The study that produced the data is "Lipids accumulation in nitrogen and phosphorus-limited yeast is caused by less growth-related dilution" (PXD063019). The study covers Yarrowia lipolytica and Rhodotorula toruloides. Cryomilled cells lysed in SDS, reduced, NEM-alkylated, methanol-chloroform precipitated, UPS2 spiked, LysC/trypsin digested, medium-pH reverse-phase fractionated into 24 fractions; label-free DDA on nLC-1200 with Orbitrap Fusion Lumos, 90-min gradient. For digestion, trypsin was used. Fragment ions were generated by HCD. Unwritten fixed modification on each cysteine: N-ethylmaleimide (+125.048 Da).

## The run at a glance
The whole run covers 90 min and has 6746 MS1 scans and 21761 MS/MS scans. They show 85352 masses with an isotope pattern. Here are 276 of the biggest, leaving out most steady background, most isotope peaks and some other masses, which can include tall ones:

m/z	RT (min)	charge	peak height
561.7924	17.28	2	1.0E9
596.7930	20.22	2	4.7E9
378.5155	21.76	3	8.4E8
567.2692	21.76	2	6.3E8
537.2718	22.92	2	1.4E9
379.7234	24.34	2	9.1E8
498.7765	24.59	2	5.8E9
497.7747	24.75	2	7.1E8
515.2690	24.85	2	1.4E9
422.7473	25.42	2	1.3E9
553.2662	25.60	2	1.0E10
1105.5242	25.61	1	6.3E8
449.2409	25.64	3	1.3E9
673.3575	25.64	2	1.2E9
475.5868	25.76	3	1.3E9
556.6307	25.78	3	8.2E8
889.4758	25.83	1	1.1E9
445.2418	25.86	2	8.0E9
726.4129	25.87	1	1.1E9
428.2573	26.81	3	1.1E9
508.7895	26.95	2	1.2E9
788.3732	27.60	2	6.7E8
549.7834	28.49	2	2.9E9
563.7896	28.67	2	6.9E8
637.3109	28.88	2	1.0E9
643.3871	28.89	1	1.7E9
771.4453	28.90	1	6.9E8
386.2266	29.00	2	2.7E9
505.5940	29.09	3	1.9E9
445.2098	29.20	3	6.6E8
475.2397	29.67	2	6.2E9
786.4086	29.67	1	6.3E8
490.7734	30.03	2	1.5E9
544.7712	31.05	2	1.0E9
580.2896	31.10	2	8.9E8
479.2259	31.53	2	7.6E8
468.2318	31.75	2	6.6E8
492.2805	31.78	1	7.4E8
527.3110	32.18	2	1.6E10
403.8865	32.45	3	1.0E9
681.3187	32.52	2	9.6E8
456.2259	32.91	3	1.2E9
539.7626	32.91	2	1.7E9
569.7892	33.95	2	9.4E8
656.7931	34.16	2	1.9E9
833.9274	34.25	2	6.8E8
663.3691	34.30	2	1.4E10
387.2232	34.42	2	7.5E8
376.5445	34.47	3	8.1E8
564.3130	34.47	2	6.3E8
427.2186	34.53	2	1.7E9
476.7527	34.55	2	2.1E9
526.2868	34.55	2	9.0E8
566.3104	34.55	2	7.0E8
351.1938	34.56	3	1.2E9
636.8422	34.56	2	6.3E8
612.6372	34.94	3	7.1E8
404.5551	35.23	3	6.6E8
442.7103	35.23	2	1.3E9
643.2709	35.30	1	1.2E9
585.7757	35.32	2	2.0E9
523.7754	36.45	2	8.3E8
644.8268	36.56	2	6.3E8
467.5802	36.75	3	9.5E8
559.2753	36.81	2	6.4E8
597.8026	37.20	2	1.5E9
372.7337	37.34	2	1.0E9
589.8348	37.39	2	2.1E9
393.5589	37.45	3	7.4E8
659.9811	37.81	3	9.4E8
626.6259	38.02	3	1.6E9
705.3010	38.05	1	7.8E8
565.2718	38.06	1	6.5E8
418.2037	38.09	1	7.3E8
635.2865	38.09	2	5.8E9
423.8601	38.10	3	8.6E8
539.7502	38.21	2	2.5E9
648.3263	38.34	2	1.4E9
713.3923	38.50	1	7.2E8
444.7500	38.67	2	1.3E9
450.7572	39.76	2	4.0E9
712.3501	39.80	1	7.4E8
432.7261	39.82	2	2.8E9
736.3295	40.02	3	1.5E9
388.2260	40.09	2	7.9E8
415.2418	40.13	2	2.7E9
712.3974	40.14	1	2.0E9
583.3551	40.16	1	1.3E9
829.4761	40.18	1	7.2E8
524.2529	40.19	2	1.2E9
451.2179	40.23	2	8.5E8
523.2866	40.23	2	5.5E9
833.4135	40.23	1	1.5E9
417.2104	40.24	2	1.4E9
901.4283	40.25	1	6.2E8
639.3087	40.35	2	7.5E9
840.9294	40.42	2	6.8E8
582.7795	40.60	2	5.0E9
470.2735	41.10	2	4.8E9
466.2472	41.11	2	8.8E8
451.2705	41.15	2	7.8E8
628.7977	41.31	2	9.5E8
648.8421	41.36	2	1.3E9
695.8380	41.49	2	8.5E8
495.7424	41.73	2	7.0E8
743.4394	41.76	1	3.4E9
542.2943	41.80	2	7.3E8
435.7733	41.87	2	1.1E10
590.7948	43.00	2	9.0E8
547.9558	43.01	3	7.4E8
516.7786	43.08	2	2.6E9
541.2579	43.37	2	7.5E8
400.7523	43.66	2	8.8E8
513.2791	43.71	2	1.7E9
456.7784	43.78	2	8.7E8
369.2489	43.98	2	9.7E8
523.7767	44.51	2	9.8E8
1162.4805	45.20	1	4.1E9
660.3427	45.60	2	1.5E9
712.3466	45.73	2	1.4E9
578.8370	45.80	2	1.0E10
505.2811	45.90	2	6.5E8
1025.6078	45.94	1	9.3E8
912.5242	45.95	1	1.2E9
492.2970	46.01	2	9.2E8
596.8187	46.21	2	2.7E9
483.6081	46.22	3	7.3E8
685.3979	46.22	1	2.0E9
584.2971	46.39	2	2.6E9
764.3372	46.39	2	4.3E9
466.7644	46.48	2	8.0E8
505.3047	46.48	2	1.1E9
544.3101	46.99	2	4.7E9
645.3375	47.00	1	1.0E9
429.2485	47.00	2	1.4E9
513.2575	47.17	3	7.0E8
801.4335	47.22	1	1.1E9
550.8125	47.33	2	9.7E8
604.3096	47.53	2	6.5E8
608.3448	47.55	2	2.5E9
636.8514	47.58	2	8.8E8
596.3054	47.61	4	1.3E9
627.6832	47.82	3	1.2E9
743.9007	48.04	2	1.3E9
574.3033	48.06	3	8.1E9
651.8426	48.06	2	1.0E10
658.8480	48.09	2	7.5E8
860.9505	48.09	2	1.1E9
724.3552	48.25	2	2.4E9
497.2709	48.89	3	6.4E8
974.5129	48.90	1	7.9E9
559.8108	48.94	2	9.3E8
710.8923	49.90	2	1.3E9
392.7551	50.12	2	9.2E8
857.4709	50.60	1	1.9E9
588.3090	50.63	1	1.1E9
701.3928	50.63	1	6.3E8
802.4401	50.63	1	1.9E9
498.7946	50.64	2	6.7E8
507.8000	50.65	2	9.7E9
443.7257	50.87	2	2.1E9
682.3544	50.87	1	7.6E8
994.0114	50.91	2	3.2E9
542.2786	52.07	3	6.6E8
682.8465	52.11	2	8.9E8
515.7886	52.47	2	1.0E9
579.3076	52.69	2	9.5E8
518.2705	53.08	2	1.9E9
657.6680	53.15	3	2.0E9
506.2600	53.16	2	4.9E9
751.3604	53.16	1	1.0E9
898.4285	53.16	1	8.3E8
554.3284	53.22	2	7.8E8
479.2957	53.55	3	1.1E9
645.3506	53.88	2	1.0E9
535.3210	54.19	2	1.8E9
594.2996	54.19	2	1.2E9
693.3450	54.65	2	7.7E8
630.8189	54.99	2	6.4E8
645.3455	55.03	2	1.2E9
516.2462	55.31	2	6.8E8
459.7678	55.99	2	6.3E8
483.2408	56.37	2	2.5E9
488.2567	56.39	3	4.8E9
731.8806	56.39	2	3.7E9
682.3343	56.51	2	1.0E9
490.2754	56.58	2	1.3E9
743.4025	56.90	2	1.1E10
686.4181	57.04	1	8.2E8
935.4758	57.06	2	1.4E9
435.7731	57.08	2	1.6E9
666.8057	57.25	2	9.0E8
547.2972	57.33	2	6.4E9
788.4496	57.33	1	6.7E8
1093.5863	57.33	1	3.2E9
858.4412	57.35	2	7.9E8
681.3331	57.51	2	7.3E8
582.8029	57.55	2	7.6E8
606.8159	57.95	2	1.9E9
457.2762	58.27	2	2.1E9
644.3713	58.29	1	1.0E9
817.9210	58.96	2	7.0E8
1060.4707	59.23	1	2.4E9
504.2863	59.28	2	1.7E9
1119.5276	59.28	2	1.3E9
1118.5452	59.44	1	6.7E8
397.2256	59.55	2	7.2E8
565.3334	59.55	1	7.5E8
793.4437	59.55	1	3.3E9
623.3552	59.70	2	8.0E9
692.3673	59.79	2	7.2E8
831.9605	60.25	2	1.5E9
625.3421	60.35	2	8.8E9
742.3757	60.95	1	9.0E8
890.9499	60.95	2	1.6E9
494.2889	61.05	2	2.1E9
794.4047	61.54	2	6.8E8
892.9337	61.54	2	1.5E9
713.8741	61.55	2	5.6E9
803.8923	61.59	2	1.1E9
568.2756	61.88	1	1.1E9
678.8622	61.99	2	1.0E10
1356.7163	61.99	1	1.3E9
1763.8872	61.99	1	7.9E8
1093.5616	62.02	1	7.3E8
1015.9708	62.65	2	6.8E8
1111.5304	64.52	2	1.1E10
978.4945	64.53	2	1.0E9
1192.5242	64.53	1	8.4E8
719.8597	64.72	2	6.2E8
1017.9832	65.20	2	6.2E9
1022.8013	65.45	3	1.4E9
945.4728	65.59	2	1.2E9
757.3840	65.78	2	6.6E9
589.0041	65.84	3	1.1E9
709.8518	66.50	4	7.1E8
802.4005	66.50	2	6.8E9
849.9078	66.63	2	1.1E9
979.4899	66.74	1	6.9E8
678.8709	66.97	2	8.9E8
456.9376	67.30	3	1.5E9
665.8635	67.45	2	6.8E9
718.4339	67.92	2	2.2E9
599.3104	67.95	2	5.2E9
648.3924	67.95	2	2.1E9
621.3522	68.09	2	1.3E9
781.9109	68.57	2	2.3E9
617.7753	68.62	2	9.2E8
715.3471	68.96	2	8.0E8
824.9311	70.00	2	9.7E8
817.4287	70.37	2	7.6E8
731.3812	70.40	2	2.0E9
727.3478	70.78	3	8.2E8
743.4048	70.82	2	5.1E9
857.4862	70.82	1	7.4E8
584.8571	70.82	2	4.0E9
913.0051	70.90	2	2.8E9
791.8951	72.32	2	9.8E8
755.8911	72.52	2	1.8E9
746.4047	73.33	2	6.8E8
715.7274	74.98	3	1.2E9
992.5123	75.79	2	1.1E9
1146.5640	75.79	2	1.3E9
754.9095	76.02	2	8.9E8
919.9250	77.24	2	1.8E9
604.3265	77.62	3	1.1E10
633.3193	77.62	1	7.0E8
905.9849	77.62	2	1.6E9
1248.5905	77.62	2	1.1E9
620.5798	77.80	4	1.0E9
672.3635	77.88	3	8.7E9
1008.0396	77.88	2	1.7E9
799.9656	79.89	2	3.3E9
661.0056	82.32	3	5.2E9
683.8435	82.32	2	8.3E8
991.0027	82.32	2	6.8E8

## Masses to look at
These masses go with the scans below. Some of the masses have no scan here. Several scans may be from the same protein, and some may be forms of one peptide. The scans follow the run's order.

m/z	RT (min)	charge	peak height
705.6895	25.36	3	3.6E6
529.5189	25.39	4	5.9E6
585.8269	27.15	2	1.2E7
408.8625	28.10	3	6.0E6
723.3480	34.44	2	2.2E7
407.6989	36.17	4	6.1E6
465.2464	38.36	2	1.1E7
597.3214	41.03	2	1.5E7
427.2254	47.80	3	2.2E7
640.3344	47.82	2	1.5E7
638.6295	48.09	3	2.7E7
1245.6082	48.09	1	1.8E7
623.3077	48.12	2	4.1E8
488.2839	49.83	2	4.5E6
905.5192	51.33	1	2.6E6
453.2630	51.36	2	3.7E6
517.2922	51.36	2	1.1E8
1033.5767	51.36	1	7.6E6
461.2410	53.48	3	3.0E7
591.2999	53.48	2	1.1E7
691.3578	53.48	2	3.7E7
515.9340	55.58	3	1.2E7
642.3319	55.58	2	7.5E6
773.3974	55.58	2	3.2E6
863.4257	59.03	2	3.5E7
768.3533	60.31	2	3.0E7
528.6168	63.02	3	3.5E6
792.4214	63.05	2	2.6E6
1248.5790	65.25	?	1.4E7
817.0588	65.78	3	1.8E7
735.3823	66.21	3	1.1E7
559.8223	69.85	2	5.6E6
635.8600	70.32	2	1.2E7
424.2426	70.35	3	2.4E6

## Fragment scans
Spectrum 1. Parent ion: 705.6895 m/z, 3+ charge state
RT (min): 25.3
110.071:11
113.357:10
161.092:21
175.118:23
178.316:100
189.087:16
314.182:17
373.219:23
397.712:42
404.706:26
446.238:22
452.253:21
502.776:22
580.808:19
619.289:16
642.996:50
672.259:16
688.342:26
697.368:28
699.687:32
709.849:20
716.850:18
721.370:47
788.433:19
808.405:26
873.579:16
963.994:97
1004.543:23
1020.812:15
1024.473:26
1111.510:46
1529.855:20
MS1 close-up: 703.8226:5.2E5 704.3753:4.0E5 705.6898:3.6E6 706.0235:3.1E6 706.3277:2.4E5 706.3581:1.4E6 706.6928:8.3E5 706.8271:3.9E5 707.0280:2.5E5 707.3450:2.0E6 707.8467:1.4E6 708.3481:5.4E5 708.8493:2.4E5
Fragment matches:
imm. H	110.071
a2	161.092
y1	175.118
b2	189.087
y3	373.219
b8++	397.712
y7++	404.706
b9++	446.238
b10++	502.776
b12-H2O++	580.808
y18+++	642.996
b7	697.368
precursor-H2O+++	699.687
y13++	709.849
y6	721.370
y7	808.405
y18++	963.994
b10	1004.543
y9	1024.473
y10	1111.510
Top hit: TSPSRPAPPISSESPNHPTR (99%)
Source protein: FGENESH: predicted gene_8.110 protein (FGENESH: predicted gene_8.110, A0A0K3CFB2)

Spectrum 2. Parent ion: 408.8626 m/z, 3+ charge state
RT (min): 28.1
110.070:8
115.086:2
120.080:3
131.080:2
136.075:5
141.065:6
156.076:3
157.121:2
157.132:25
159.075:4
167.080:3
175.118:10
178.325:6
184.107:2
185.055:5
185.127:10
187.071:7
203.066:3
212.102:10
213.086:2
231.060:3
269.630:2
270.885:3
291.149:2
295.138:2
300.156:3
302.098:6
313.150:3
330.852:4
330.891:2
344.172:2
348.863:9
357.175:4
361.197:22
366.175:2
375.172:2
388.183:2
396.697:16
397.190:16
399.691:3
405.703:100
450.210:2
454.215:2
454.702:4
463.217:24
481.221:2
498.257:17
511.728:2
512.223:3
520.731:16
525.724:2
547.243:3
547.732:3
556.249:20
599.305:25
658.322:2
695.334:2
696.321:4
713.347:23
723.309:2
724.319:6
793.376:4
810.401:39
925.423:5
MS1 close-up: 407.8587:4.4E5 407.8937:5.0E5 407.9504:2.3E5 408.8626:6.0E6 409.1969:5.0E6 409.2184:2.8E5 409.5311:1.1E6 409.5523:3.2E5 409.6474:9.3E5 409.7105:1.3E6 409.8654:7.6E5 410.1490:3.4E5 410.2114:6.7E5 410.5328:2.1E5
Fragment matches:
imm. H	110.070
a2	157.132
int. AD-CO	159.075
y1	175.118
int. PN-CO	184.107
b2	185.127
int. AD	187.071
int. DD-CO	203.066
int. PN	212.102
int. DP	213.086
int. DD	231.060
y4-H2O++	291.149
int. PNT-H2O	295.138
b3	300.156
int. ADD	302.098
int. PNT	313.150
y2-NH3	344.172
y5++	357.175
y2	361.197
y6-H2O++	396.697
y6-NH3++	397.190
y6++	405.703
int. PNTH	450.210
y7-H2O++	454.215
y7-NH3++	454.702
y7++	463.217
y3	498.257
y8-H2O++	511.728
y8++	520.731
y9-H2O++	547.243
y9-NH3++	547.732
y9++	556.249
y4	599.305
y5-H2O	695.334
y5-NH3	696.321
y5	713.347
y6-NH3	793.376
y6	810.401
y7	925.423
Top hit: LADDPNTHWR (99%)
Source protein: a variant or close relative of vesicle-fusing ATPase (Rt10032_c07g3090, A0A511KFC3)

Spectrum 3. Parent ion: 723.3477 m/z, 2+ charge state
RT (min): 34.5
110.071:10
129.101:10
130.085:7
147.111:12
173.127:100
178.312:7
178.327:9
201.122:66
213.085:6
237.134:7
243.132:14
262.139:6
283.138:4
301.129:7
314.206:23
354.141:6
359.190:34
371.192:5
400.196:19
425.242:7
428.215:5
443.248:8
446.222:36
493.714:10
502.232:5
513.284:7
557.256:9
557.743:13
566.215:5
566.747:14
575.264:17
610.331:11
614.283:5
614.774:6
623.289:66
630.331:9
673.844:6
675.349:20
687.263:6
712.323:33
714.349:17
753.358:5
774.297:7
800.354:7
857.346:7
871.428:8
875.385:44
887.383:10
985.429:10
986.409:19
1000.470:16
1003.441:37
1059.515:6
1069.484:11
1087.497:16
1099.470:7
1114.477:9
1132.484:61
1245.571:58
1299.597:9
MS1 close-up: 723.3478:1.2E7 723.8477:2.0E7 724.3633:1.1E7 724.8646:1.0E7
Fragment matches: no assignments
Top hit: unidentified

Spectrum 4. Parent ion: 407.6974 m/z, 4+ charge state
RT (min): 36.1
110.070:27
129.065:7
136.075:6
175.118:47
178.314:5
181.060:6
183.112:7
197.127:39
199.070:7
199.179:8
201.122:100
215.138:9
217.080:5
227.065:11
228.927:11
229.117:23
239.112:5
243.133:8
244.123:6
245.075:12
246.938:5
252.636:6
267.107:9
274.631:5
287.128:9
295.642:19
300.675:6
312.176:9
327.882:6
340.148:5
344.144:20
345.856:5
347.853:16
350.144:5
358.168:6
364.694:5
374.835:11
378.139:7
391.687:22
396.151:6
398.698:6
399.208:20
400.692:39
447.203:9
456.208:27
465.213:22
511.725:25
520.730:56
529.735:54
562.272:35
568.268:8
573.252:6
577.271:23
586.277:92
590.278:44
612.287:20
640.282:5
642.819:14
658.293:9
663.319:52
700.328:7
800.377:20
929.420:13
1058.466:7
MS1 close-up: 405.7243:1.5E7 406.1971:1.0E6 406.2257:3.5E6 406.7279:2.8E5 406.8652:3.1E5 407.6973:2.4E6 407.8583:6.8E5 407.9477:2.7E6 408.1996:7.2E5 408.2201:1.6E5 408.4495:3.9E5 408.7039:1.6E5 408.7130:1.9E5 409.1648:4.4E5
Fragment matches:
imm. H	110.070
imm. Y	136.075
y1	175.118
a2	201.122
int. LE-CO	215.138
int. ED-CO	217.080
int. ED-H2O	227.065
b2	229.117
int. HT	239.112
int. LE	243.133
int. ED	245.075
int. EH	267.107
y2	312.176
b3	344.144
int. EEH-H2O	378.139
y6-H2O++	391.687
int. EEH	396.151
y3	399.208
y6++	400.692
y7-H2O++	456.208
y7++	465.213
y8-H2O++	520.730
y8++	529.735
y4	562.272
y9-H2O++	577.271
y9++	586.277
y10++	642.819
y5	663.319
y11++	700.328
y6	800.377
y7	929.420
y8	1058.466
Top hit: VEDLLEEHTYSHR (99%)
Source protein: vesicle-fusing ATPase (Rt10032_c07g3090, A0A511KFC3)

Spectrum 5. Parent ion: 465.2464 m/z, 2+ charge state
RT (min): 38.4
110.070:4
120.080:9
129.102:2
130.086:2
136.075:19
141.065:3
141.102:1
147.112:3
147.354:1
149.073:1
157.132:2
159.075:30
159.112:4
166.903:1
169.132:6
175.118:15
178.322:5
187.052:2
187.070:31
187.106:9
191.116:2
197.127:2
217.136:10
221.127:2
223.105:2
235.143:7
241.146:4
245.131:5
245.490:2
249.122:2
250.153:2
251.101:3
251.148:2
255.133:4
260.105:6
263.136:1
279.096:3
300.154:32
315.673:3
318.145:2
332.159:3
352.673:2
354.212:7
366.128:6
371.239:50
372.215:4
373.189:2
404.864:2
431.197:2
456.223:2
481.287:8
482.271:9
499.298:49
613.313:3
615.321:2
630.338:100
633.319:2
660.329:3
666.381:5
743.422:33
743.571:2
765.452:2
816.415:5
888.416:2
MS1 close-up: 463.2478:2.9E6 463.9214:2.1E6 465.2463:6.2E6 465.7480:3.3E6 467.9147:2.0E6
Fragment matches:
a2	159.075
int. PV-CO	169.132
y1	175.118
b2	187.070
int. PV	197.127
int. LM-CO	217.136
int. LM	245.131
y4++	250.153
int. MQ	260.105
b3	300.154
y5++	315.673
y3-NH3	354.212
y3	371.239
y6++	372.215
int. LMQ	373.189
b4	431.197
int. MQPV	456.223
y4-H2O	481.287
y4-NH3	482.271
y4	499.298
y5-NH3	613.313
y5	630.338
y6	743.422
Top hit: DALMQPVR (99%)
Source protein: vesicle-fusing ATPase (Rt10032_c07g3090, A0A511KFC3)

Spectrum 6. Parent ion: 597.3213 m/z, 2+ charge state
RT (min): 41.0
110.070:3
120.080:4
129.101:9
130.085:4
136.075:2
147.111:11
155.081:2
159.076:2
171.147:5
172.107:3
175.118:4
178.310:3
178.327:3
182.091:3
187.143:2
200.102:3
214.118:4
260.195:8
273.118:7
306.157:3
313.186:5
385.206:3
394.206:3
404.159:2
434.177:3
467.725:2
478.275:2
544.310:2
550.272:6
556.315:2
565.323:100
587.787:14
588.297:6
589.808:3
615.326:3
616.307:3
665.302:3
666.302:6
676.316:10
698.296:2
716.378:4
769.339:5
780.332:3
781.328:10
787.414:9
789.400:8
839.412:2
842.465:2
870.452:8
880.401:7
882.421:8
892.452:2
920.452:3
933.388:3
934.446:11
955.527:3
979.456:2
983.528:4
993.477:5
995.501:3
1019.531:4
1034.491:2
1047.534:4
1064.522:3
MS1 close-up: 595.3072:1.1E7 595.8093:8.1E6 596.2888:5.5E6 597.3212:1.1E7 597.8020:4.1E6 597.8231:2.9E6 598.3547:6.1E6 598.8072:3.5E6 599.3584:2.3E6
Fragment matches:
y1-H2O	129.101
y1-NH3	130.085
y1	147.111
y2	260.195
b7-H2O++	385.206
b7++	394.206
b8++	467.725
y4	478.275
precursor-CH4SO++	565.323
b5	615.326
b6	716.378
b7	787.414
b8-CH4SO	870.452
b8	934.446
b9-CH4SO	983.528
a9	1019.531
b9	1047.534
Top hit: MRDVLTAM(+15.99)IK (99%)
Source protein: RHTO0S14e03554g1_1 (RHTO0S_14e03554g, A0A061BBU3)

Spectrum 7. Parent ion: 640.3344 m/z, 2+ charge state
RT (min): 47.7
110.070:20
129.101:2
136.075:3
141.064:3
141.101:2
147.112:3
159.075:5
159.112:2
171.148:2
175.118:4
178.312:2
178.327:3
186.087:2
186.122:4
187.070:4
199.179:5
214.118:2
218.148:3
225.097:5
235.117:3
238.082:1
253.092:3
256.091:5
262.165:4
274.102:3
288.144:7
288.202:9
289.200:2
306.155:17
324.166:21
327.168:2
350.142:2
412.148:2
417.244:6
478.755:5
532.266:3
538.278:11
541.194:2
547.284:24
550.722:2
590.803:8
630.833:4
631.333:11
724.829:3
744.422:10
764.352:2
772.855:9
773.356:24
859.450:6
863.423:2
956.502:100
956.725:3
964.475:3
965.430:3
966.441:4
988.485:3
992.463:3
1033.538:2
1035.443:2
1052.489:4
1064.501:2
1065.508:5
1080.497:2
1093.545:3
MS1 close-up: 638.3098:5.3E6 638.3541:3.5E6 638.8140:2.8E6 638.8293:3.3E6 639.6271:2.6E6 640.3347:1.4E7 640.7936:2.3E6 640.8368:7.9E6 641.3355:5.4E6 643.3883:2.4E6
Fragment matches:
imm. H	110.070
a2	159.112
y1	175.118
int. SH	225.097
int. HP	235.117
y2	288.202
b3-H2O	306.155
b3	324.166
int. HPD	350.142
y3	417.244
y8++	478.755
y4	532.266
y9-H2O++	538.278
y9++	547.284
y10++	590.803
y5	631.333
y6	744.422
y7	859.450
b8	863.423
y8	956.502
a9	964.475
b9	992.463
Top hit: VSHPDIVDELR (99%)
Source protein: vesicle-fusing ATPase (Rt10032_c07g3090, A0A511KFC3)

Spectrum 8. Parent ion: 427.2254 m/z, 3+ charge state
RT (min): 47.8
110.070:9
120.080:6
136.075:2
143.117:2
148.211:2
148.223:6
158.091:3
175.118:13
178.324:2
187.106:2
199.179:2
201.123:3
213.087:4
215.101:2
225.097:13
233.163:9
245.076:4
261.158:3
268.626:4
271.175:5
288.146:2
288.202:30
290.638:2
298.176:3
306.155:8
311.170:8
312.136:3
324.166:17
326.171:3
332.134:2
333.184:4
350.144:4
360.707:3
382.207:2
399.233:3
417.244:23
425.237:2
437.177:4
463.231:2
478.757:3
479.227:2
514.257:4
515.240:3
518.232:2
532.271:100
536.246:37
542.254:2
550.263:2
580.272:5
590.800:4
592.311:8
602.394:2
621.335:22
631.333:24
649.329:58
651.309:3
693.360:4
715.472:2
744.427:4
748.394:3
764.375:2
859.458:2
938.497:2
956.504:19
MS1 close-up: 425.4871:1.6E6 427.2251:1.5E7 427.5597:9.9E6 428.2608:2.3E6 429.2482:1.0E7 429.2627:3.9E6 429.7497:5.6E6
Same neutral mass as scan 7, at another charge and at about the same time. Shared peaks include that scan's y3, y4, y5, y6, y7, y8, y8++ and y10++.
Fragment matches:
imm. H	110.070
y1-NH3	158.091
y1	175.118
b2	187.106
int. PD	213.087
int. VD	215.101
int. SH	225.097
int. DE	245.076
b5++	268.626
y2-NH3	271.175
y2	288.202
b3-H2O	306.155
b3	324.166
int. PDI	326.171
int. HPD	350.144
y3-H2O	399.233
y3	417.244
int. PDIV	425.237
int. SHPD	437.177
int. HPDI	463.231
y8++	478.757
y4-H2O	514.257
y4-NH3	515.240
b5-H2O	518.232
y4	532.271
b5	536.246
y10++	590.800
a6	621.335
y5	631.333
b6	649.329
y6	744.427
b7	748.394
y7	859.458
y8-H2O	938.497
y8	956.504
Top hit: VSHPDIVDELR (99%)
Source protein: vesicle-fusing ATPase (Rt10032_c07g3090, A0A511KFC3)

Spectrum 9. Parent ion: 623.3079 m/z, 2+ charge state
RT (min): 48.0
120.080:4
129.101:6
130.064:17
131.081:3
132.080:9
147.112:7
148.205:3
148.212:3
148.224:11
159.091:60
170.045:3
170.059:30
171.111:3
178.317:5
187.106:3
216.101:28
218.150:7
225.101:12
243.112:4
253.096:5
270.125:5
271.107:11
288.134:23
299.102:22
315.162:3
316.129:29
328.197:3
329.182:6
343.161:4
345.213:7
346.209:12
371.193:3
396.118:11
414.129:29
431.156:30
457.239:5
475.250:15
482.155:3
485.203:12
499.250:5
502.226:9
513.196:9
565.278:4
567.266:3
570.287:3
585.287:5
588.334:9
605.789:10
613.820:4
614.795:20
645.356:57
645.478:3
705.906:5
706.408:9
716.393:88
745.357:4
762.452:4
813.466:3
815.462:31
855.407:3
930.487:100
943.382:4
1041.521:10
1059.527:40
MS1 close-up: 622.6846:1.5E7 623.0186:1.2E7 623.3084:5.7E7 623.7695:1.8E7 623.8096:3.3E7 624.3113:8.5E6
Fragment matches:
y1-H2O	129.101
y1	147.112
imm. W	159.091
int. VA	171.111
y2	218.150
a2	288.134
b2	316.129
y3-H2O	328.197
y3-NH3	329.182
int. DVAG	343.161
y3	346.209
int. LEQ	371.193
b3	431.156
y4-H2O	457.239
y4	475.250
y5	588.334
precursor-NH3++	614.795
y6	645.356
y7	716.393
y8	815.462
y9	930.487
y10-H2O	1041.521
y10	1059.527
Top hit: WEDVAGLEQAK (99%)
Source protein: vesicle-fusing ATPase (Rt10032_c07g3090, A0A511KFC3)

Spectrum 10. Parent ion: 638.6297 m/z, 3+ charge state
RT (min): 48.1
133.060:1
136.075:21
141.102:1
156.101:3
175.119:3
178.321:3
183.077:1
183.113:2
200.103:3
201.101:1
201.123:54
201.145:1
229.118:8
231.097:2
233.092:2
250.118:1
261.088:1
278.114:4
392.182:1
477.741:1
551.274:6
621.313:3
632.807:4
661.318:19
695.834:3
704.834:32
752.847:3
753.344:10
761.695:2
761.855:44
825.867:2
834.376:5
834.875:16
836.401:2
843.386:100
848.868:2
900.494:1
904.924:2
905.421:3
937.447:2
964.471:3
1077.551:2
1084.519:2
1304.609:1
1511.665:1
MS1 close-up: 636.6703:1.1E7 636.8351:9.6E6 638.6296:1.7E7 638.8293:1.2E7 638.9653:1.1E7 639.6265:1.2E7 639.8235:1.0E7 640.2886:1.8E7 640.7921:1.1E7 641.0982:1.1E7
Fragment matches:
imm. Y	136.075
y1	175.119
a2	201.123
b2	229.118
int. YN-CO	250.118
int. YN	278.114
b3	392.182
y8++	477.741
y9++	551.274
y5-NH3	621.313
y10++	632.807
y11++	661.318
y12-H2O++	695.834
y12++	704.834
y13-H2O++	752.847
y13-NH3++	753.344
y13++	761.855
y14-H2O++	834.376
y14-NH3++	834.875
y7-NH3	836.401
y14++	843.386
y8-NH3	937.447
y9-NH3	1084.519
y11-NH3	1304.609
Top hit: DIYNSGYFTSQSGYRR (99%)
Source protein: FGENESH: predicted gene_2.553 protein (FGENESH: predicted gene_2.553, A0A0K3C9F1)

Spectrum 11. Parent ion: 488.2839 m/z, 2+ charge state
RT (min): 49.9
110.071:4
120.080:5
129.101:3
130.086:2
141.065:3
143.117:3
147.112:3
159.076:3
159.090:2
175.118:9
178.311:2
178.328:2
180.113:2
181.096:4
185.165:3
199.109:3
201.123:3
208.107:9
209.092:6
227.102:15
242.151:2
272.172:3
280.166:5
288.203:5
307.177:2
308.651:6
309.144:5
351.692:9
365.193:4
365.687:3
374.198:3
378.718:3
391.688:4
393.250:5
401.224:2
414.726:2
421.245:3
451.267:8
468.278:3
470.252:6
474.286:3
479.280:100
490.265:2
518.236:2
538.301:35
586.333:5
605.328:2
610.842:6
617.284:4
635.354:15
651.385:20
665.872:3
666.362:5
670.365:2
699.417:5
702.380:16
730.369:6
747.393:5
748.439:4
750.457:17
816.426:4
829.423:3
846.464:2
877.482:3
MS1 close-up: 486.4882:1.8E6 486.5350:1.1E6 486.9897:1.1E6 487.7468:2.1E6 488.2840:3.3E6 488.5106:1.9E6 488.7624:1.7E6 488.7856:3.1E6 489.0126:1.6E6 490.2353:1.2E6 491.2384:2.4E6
Fragment matches:
y1	175.118
int. LS	201.123
b2-H2O	208.107
b2-NH3	209.092
y2	288.203
b3-H2O	307.177
b4-NH3	421.245
y3	451.267
precursor-H2O++	479.280
y4	538.301
y5	651.385
b6-H2O	670.365
y6	750.457
Top hit: QPVLSYIR (95%)
Source protein: RHTO0S13e03862g1_1 (RHTO0S_13e03862g, A0A061BGC0)

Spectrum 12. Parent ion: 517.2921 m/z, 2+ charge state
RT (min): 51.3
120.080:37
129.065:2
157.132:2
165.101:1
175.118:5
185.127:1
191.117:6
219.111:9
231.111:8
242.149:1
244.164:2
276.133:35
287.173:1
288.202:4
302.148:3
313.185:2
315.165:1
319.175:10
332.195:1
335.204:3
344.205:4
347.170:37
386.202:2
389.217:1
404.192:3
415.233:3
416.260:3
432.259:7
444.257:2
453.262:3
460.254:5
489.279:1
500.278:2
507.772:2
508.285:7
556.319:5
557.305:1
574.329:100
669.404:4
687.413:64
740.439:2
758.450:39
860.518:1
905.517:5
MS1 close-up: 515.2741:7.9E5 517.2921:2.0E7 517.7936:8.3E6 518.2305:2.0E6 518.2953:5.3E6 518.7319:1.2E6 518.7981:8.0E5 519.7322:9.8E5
Fragment matches:
imm. F	120.080
b2	129.065
int. AI-CO	157.132
y1	175.118
int. AI	185.127
int. AF-CO	191.117
int. AF	219.111
int. QI	242.149
b3	276.133
y2	288.202
a4	319.175
int. FAI	332.195
y6-H2O++	335.204
b4	347.170
int. FAIG	389.217
y3	416.260
a5	432.259
y8-H2O++	444.257
y8++	453.262
b5	460.254
y4-NH3	500.278
precursor-H2O++	508.285
y5-H2O	556.319
y5-NH3	557.305
y5	574.329
y6-H2O	669.404
y6	687.413
y7-H2O	740.439
y7	758.450
y8	905.517
Top hit: GAFAIGTQIR (99%)
Source protein: RHTO0S14e03554g1_1 (RHTO0S_14e03554g, A0A061BBU3)

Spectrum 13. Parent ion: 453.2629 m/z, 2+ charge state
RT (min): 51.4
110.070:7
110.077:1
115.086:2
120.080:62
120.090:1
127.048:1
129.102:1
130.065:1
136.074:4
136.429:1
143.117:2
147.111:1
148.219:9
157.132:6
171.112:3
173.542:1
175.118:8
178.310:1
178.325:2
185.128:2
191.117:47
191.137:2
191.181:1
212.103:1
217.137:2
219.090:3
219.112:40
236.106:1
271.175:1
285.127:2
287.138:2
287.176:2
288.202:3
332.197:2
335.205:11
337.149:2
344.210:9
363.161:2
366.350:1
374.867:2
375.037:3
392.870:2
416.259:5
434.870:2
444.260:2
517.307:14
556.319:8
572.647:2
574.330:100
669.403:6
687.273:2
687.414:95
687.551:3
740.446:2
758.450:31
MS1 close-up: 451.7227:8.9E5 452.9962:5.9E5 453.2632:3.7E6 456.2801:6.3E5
Against scan 12, the neutral mass is about 128.06 Da lighter. The two peak together, so the shorter may have broken off the longer in the ion source. Shared peaks include that scan's y1, y2, y3, y5, y6 and y7. Shifted by that mass: scan 12's b4 to 219.112 (b2 here), b5 to 332.197 (b3 here).
Fragment matches:
imm. F	120.080
int. IG-CO	143.117
int. AI-CO	157.132
int. IG	171.112
y1	175.118
int. AI	185.128
a2	191.117
b2	219.112
y2-NH3	271.175
y2	288.202
b3	332.197
y6-H2O++	335.205
y6++	344.210
y3	416.259
precursor-H2O++	444.260
y4	517.307
y5-H2O	556.319
y5	574.330
y6-H2O	669.403
y6	687.414
y7-H2O	740.446
y7	758.450
Top hit: FAIGTQIR (99%)
Source protein: RHTO0S14e03554g1_1 (RHTO0S_14e03554g, A0A061BBU3)

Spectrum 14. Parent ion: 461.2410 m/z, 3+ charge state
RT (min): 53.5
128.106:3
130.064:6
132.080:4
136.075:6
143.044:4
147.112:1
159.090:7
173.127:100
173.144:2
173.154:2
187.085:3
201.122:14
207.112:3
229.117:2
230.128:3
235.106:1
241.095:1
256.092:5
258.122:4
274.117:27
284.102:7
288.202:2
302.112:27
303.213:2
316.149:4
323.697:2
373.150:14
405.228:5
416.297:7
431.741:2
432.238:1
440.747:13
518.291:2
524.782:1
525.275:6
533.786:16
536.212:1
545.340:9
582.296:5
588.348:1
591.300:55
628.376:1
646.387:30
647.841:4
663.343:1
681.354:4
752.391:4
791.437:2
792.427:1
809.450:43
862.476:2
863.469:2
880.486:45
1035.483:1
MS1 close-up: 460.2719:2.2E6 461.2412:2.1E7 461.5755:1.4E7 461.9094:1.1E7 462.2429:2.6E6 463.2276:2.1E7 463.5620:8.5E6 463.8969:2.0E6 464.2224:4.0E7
Fragment matches:
imm. Y	136.075
y1	147.112
imm. W	159.090
a2	173.127
b2	201.122
int. AY-CO	207.112
int. LD	229.117
int. WA-CO	230.128
int. AY	235.106
int. WA	258.122
int. DW-CO	274.117
int. DW	302.112
y2	303.213
b3	316.149
y5++	323.697
int. DWA	373.150
y6++	405.228
y3	416.297
y7-H2O++	431.741
y7-NH3++	432.238
y7++	440.747
y8-H2O++	524.782
y8-NH3++	525.275
y8++	533.786
int. DWAY	536.212
y4	545.340
y9-H2O++	582.296
y9++	591.300
y5-H2O	628.376
y5	646.387
y10++	647.841
y6-H2O	791.437
y6-NH3	792.427
y6	809.450
y7-H2O	862.476
y7	880.486
Top hit: SLDWAYTEIRK (99%)
Source protein: BY PROTMAP: gi|647398297|emb|CDR42071.1| RHTO0S06e09450g1_1 [Rhodosporidium toruloides] (FGENESH: predicted gene_3.560, A0A0K3CBI4)

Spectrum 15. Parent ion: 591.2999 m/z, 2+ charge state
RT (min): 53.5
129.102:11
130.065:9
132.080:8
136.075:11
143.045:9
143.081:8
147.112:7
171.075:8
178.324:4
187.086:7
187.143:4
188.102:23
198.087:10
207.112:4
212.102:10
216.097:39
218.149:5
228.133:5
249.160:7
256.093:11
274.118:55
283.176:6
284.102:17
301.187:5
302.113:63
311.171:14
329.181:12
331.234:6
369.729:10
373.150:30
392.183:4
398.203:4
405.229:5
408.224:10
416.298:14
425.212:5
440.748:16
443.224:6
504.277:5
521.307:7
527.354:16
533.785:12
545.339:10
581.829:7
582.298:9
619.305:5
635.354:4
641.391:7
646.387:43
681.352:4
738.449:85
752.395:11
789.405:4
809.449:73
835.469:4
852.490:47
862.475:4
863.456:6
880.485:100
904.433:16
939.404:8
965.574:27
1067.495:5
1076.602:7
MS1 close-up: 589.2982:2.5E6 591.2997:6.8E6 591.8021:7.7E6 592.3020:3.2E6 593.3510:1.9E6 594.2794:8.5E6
Compared with scan 14, the neutral mass is about 200.12 Da lighter. The two peak together, so the shorter may have broken off the longer in the ion source. Recurring here: that scan's y3, y4, y5, y6, y6++, y7, y7++ and y8++.
Fragment matches:
y1-H2O	129.102
imm. Y	136.075
y1	147.112
a2	274.118
b2-H2O	284.102
b2	302.113
b3	373.150
y6++	405.229
y3	416.298
y7++	440.748
y8++	533.785
y4	545.339
precursor-H2O++	582.298
y5	646.387
y6	809.449
y7-H2O	862.475
y7-NH3	863.456
y7	880.485
Top hit: DWAYTEIRK (99%)
Source protein: BY PROTMAP: gi|647398297|emb|CDR42071.1| RHTO0S06e09450g1_1 [Rhodosporidium toruloides] (FGENESH: predicted gene_3.560, A0A0K3CBI4)

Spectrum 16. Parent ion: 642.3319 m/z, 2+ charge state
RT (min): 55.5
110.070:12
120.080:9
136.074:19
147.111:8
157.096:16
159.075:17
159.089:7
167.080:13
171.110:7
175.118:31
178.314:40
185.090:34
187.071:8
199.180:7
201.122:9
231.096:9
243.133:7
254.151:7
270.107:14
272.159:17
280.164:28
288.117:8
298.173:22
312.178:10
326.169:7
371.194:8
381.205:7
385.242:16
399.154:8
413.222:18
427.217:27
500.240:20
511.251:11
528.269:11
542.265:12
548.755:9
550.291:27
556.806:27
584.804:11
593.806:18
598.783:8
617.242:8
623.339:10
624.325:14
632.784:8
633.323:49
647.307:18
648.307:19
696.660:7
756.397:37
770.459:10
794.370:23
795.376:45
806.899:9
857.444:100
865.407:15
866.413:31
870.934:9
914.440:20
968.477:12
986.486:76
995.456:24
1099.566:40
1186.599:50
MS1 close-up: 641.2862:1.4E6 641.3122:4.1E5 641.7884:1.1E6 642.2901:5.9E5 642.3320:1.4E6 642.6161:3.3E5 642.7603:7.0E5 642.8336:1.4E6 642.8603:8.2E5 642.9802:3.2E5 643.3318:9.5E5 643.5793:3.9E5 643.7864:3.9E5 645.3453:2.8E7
Fragment matches:
imm. H	110.070
a2	157.096
b2-H2O	167.080
y1	175.118
b2	185.090
int. SL	201.122
int. ET	231.096
int. LE	243.133
b3-H2O	280.164
b3	298.173
y2	312.178
y3	413.222
b4	427.217
b5	528.269
y4	542.265
y9++	550.291
y10-H2O++	584.804
y10++	593.806
b6-H2O	623.339
precursor-H2O++	633.323
y6	756.397
y7	857.444
y8-H2O	968.477
y8	986.486
y9	1099.566
y10	1186.599
Top hit: PSLETLTETHR (99%)
Source protein: vesicle-fusing ATPase (Rt10032_c07g3090, A0A511KFC3)

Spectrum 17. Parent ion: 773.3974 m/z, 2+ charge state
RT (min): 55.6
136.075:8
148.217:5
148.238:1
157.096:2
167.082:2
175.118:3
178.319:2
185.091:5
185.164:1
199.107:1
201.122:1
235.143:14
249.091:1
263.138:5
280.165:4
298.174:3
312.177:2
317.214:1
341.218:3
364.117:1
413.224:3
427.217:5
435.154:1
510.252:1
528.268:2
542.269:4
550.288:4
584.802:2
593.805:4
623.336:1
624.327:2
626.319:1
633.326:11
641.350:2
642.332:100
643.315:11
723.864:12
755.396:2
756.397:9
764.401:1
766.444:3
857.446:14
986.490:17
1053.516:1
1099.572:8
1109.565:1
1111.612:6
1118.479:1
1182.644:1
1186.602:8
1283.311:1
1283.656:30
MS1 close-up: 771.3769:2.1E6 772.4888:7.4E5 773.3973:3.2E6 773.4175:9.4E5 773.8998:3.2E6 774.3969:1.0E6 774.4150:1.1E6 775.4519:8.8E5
Against scan 16, this peptide measures about 262.13 Da heavier. The two peak together, so the shorter may have broken off the longer in the ion source. The peaks in common include scan 16's y4, y6, y7, y8, y9, y9++, y10 and y10++.
Fragment matches:
imm. Y	136.075
int. PS-CO	157.096
int. PS-H2O	167.082
y1	175.118
int. PS	185.091
int. SL	201.122
a2	235.143
b2	263.138
int. PSL-H2O	280.165
int. PSL	298.174
y2	312.177
y3	413.224
int. PSLE	427.217
int. PSLET	528.268
y4	542.269
y9++	550.288
y10-H2O++	584.802
y10++	593.805
y11-H2O++	633.326
int. PSLETL	641.350
y11++	642.332
y5	643.315
y12++	723.864
y6	756.397
y7	857.446
y8	986.490
y9	1099.572
y10	1186.602
y11	1283.656
Top hit: VYPSLETLTETHR (99%)
Source protein: vesicle-fusing ATPase (Rt10032_c07g3090, A0A511KFC3)

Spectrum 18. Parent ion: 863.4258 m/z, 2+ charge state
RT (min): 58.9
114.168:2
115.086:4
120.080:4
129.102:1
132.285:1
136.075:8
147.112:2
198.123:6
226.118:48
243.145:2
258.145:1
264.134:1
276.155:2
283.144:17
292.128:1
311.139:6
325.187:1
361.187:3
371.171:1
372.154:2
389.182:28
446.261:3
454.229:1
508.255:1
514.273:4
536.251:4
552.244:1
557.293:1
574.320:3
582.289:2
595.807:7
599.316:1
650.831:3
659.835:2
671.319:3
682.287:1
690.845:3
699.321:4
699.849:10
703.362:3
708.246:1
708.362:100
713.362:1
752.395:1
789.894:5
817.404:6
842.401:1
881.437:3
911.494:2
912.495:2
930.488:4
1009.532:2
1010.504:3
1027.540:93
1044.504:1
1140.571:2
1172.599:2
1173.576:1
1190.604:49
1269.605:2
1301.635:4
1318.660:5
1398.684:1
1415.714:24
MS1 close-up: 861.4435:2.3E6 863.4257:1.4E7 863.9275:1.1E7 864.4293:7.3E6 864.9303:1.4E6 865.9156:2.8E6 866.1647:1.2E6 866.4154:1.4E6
Fragment matches:
imm. F	120.080
y1-H2O	129.102
imm. Y	136.075
y1	147.112
int. PQ-CO	198.123
int. PQ	226.118
y2-H2O	258.145
int. QY-CO	264.134
y2	276.155
a2	283.144
int. QY	292.128
b2	311.139
int. PLN	325.187
int. NEQ	372.154
int. YPQ	389.182
y4	446.261
int. PLNE	454.229
a4	508.255
y9++	514.273
b4	536.251
int. YPQY	552.244
y5-NH3	557.293
y5	574.320
int. PLNEQ	582.289
y10++	595.807
int. PQYPL	599.316
y11-H2O++	650.831
y11++	659.835
b5-NH3	682.287
y12-NH3++	699.849
y6	703.362
y12++	708.362
int. PQYPLN	713.362
y13++	789.894
y7	817.404
y8	930.488
y9-H2O	1009.532
y9	1027.540
y10-H2O	1172.599
y10-NH3	1173.576
y10	1190.604
y11-NH3	1301.635
y11	1318.660
y12-NH3	1398.684
y12	1415.714
Top hit: FYPQYPLNEQGLEK (99%)
Source protein: BY PROTMAP: gi|647398297|emb|CDR42071.1| RHTO0S06e09450g1_1 [Rhodosporidium toruloides] (FGENESH: predicted gene_3.560, A0A0K3CBI4)

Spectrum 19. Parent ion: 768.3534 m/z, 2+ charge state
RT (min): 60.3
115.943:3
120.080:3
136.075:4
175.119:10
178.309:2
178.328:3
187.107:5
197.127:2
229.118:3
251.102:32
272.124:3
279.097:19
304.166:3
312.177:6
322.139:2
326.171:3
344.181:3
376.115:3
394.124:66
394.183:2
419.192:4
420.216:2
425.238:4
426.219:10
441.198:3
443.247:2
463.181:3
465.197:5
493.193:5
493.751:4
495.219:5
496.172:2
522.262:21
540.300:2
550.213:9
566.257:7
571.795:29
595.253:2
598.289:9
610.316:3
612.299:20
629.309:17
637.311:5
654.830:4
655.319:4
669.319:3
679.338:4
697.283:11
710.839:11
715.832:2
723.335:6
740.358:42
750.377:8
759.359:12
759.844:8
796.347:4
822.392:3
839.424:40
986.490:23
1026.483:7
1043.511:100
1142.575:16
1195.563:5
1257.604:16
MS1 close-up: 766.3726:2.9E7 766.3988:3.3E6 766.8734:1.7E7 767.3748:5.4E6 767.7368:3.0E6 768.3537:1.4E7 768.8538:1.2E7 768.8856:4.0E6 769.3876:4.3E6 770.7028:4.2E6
Fragment matches:
imm. F	120.080
imm. Y	136.075
y1	175.119
a2	251.102
int. DVG	272.124
b2	279.097
int. VGF	304.166
y2	312.177
b3-H2O	376.115
b3	394.124
int. DVGF	419.192
y6++	420.216
y3	426.219
a4	465.197
b4	493.193
y7++	493.751
y8++	522.262
b5	550.213
y9++	571.795
y4	612.299
y10++	629.309
b6	697.283
y11++	710.839
y5-NH3	723.335
y5	740.358
precursor-NH3++	759.844
b7	796.347
y6-NH3	822.392
y6	839.424
y7	986.490
y8-NH3	1026.483
y8	1043.511
y9	1142.575
y10	1257.604
Top hit: DYDVGFVQWNHR (99%)
Source protein: vesicle-fusing ATPase (Rt10032_c07g3090, A0A511KFC3)

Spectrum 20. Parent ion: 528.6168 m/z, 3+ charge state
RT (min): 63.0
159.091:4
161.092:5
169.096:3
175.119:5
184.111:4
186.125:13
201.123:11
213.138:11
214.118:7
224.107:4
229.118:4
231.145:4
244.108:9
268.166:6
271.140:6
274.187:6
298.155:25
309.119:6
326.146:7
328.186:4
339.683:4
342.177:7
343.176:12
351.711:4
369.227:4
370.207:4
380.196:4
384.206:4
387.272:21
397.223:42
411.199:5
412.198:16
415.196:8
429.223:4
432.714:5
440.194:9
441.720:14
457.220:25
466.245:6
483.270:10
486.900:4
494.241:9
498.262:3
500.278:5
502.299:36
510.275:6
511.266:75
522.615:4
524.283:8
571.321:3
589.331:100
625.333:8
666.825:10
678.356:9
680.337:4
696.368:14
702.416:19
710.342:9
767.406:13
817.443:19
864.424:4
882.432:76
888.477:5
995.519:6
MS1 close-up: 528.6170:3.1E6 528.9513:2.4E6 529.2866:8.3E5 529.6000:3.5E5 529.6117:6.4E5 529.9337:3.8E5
Fragment matches:
y1	175.119
int. LS	201.123
int. DL	229.118
y2	274.187
int. DLV	328.186
b7-H2O++	339.683
y6++	351.711
b8++	384.206
y3	387.272
b4	411.199
b9-H2O++	432.714
b9++	441.720
b10++	498.262
y4	502.299
precursor-H2O+++	522.615
b5	524.283
y5-H2O	571.321
y5	589.331
b6	625.333
b7-H2O	678.356
b7	696.368
y6	702.416
b8	767.406
y7	817.443
b9-H2O	864.424
b9	882.432
y8	888.477
b10	995.519
Top hit: TTAHLTAADLSDLVR (99%)
Source protein: a variant or close relative of Proline dehydrogenase (Rt10032_c11g4606, A0A511KJP5)

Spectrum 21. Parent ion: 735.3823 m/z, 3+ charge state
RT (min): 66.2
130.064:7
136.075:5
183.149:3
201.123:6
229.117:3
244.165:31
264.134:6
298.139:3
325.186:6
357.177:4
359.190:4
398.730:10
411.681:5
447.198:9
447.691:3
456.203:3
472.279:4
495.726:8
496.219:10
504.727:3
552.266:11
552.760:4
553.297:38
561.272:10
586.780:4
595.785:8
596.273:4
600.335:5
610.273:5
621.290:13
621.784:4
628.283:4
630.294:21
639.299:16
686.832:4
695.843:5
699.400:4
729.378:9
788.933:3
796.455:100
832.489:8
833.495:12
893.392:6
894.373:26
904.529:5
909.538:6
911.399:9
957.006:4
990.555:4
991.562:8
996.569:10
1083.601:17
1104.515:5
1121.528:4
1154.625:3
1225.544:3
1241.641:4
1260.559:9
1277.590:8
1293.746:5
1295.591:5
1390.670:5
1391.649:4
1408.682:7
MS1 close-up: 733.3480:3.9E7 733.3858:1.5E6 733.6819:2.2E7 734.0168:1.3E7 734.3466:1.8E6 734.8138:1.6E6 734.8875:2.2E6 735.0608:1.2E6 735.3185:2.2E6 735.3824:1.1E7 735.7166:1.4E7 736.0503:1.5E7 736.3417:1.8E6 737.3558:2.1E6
Fragment matches:
imm. Y	136.075
int. LS	201.123
int. LD	229.117
y2	244.165
a2	264.134
int. PVQ	325.186
int. QLD	357.177
y3	359.190
y7++	398.730
b7-H2O++	411.681
b8-H2O++	447.198
b8-NH3++	447.691
b8++	456.203
y4	472.279
b9-H2O++	495.726
b9-NH3++	496.219
b9++	504.727
b10-H2O++	552.266
b10-NH3++	552.760
int. PVQLD	553.297
b10++	561.272
b11-H2O++	595.785
b11-NH3++	596.273
y5	600.335
b5-H2O	610.273
b5	628.283
b12-H2O++	639.299
b13-H2O++	695.843
y6	699.400
precursor-H2O+++	729.378
y15++	788.933
y7	796.455
b8-H2O	893.392
b8-NH3	894.373
y8	909.538
b8	911.399
y18++	957.006
y9	996.569
y10	1083.601
b10-NH3	1104.515
b10	1121.528
b12-H2O	1277.590
y12	1293.746
b12	1295.591
b13-H2O	1390.670
b13-NH3	1391.649
b13	1408.682
Top hit: QYAQHPDAPLSSLPVQLDPK (99%)
Source protein: BY PROTMAP: gi|647398297|emb|CDR42071.1| RHTO0S06e09450g1_1 [Rhodosporidium toruloides] (FGENESH: predicted gene_3.560, A0A0K3CBI4)

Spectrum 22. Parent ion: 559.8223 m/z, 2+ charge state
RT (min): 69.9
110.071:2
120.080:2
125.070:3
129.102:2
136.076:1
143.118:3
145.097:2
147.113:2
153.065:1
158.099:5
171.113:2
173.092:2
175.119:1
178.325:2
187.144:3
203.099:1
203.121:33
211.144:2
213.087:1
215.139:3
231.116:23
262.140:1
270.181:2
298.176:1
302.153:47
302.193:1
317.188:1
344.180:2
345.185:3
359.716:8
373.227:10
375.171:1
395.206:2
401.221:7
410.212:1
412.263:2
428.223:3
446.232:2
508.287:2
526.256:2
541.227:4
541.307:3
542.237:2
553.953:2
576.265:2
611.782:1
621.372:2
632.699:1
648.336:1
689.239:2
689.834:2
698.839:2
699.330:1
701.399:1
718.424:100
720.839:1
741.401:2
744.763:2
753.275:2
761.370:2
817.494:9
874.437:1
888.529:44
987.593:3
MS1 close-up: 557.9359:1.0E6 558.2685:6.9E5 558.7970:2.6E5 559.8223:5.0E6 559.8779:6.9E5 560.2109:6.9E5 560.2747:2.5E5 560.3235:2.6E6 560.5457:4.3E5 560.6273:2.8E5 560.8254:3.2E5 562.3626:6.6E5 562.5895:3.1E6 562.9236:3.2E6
Fragment matches:
imm. Y	136.076
int. VA-CO	143.118
int. VA	171.113
y1	175.119
a2	203.121
int. PL	211.144
b2	231.116
int. VAV	270.181
b3	302.153
y6++	359.716
a4	373.227
y3	395.206
b4	401.221
y4	508.287
y5	621.372
y6-NH3	701.399
y6	718.424
y7	817.494
y8	888.529
y9	987.593
Top hit: MVAVPLIYGR (99%)
Source protein: RHTO0S14e03554g1_1 (RHTO0S_14e03554g, A0A061BBU3)

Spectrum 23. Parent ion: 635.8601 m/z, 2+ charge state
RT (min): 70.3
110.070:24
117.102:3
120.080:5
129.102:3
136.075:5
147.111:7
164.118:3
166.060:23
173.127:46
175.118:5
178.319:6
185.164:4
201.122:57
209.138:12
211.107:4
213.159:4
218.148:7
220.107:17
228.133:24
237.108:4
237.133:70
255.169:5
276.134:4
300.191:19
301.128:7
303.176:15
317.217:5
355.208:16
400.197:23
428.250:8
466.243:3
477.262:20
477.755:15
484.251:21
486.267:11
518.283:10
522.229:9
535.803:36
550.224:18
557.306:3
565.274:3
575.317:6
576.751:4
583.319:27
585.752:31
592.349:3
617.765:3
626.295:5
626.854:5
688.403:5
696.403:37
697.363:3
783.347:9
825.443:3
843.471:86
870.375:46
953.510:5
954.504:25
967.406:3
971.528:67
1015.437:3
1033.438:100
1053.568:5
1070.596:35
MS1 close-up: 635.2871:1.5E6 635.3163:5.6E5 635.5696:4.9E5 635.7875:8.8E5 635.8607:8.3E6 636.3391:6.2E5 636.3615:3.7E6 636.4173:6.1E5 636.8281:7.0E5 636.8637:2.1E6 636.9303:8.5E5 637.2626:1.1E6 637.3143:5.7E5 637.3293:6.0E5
Fragment matches:
imm. H	110.070
imm. F	120.080
y1-H2O	129.102
y1	147.111
a2	173.127
int. LV-CO	185.164
b2	201.122
int. LV	213.159
y2	218.148
int. VQ	228.133
int. QF	276.134
b3	300.191
y3	355.208
b4	428.250
y4-H2O	466.243
y8-H2O++	477.262
y8-NH3++	477.755
y4	484.251
y8++	486.267
b9-H2O++	518.283
y9++	535.803
b5-H2O	557.306
b5	575.317
y5	583.319
y10++	592.349
precursor-H2O++	626.854
b6	688.403
y6	696.403
y7	843.471
y8-H2O	953.510
y8-NH3	954.504
y8	971.528
b9	1053.568
y9	1070.596
Top hit: SLVQFLVEHAK (99%)
Source protein: vesicle-fusing ATPase (Rt10032_c07g3090, A0A511KFC3)

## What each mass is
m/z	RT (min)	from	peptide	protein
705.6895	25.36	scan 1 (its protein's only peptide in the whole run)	TSPSRPAPPISSESPNHPTR	FGENESH: predicted gene_8.110 protein (A0A0K3CFB2) (rests on one peptide)
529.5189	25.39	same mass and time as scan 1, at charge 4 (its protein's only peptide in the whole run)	TSPSRPAPPISSESPNHPTR	FGENESH: predicted gene_8.110 protein (A0A0K3CFB2) (rests on one peptide)
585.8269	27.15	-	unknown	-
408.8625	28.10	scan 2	LADDPNTHWR	a variant or close relative of vesicle-fusing ATPase (A0A511KFC3)
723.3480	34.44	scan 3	unknown	-
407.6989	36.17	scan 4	VEDLLEEHTYSHR	vesicle-fusing ATPase (A0A511KFC3)
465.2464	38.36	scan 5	DALMQPVR	vesicle-fusing ATPase (A0A511KFC3)
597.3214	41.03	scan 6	MRDVLTAM(+15.99)IK	RHTO0S14e03554g1_1 (A0A061BBU3)
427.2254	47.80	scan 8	VSHPDIVDELR	vesicle-fusing ATPase (A0A511KFC3)
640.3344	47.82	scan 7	VSHPDIVDELR	vesicle-fusing ATPase (A0A511KFC3)
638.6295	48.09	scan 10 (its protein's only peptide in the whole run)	DIYNSGYFTSQSGYRR	FGENESH: predicted gene_2.553 protein (A0A0K3C9F1) (rests on one peptide)
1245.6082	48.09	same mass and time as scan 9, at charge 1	WEDVAGLEQAK	vesicle-fusing ATPase (A0A511KFC3)
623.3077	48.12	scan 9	WEDVAGLEQAK	vesicle-fusing ATPase (A0A511KFC3)
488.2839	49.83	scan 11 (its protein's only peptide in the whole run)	QPVLSYIR	RHTO0S13e03862g1_1 (A0A061BGC0) (rests on one peptide)
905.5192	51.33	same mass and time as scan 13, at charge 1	FAIGTQIR	RHTO0S14e03554g1_1 (A0A061BBU3)
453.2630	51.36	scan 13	FAIGTQIR	RHTO0S14e03554g1_1 (A0A061BBU3)
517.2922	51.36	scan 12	GAFAIGTQIR	RHTO0S14e03554g1_1 (A0A061BBU3)
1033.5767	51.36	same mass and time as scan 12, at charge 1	GAFAIGTQIR	RHTO0S14e03554g1_1 (A0A061BBU3)
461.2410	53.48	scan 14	SLDWAYTEIRK	BY PROTMAP: gi|647398297|emb|CDR42071.1| RHTO0S06e09450g1_1 [Rhodosporidium toruloides] (A0A0K3CBI4)
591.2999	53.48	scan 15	DWAYTEIRK	BY PROTMAP: gi|647398297|emb|CDR42071.1| RHTO0S06e09450g1_1 [Rhodosporidium toruloides] (A0A0K3CBI4)
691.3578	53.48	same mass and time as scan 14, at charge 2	SLDWAYTEIRK	BY PROTMAP: gi|647398297|emb|CDR42071.1| RHTO0S06e09450g1_1 [Rhodosporidium toruloides] (A0A0K3CBI4)
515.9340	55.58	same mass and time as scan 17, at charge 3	VYPSLETLTETHR	vesicle-fusing ATPase (A0A511KFC3)
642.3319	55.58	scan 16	PSLETLTETHR	vesicle-fusing ATPase (A0A511KFC3)
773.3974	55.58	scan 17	VYPSLETLTETHR	vesicle-fusing ATPase (A0A511KFC3)
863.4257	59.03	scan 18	FYPQYPLNEQGLEK	BY PROTMAP: gi|647398297|emb|CDR42071.1| RHTO0S06e09450g1_1 [Rhodosporidium toruloides] (A0A0K3CBI4)
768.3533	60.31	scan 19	DYDVGFVQWNHR	vesicle-fusing ATPase (A0A511KFC3)
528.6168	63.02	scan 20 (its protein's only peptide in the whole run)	TTAHLTAADLSDLVR	a variant or close relative of Proline dehydrogenase (A0A511KJP5) (rests on one peptide)
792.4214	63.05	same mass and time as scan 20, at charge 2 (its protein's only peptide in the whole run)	TTAHLTAADLSDLVR	a variant or close relative of Proline dehydrogenase (A0A511KJP5) (rests on one peptide)
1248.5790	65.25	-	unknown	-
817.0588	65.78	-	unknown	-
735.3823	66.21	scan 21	QYAQHPDAPLSSLPVQLDPK	BY PROTMAP: gi|647398297|emb|CDR42071.1| RHTO0S06e09450g1_1 [Rhodosporidium toruloides] (A0A0K3CBI4)
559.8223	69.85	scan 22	MVAVPLIYGR	RHTO0S14e03554g1_1 (A0A061BBU3)
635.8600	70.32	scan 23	SLVQFLVEHAK	vesicle-fusing ATPase (A0A511KFC3)
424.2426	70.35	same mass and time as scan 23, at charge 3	SLVQFLVEHAK	vesicle-fusing ATPase (A0A511KFC3)

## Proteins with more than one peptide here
- Scans 2, 4, 5, 7, 8, 9, 16, 17, 19 and 23: 9 peptides of vesicle-fusing ATPase (Rt10032_c07g3090, A0A511KFC3) or of its close relatives.
- Scans 6, 12, 13 and 22: 4 peptides of RHTO0S14e03554g1_1 (RHTO0S_14e03554g, A0A061BBU3). These scans cover residues 152-161, 200-209 and 410-419 of its 543 residues.
- Scans 14, 15, 18 and 21: 4 peptides of BY PROTMAP: gi|647398297|emb|CDR42071.1| RHTO0S06e09450g1_1 [Rhodosporidium toruloides] (FGENESH: predicted gene_3.560, A0A0K3CBI4). These scans cover residues 16-35, 145-158 and 304-314 of its 866 residues.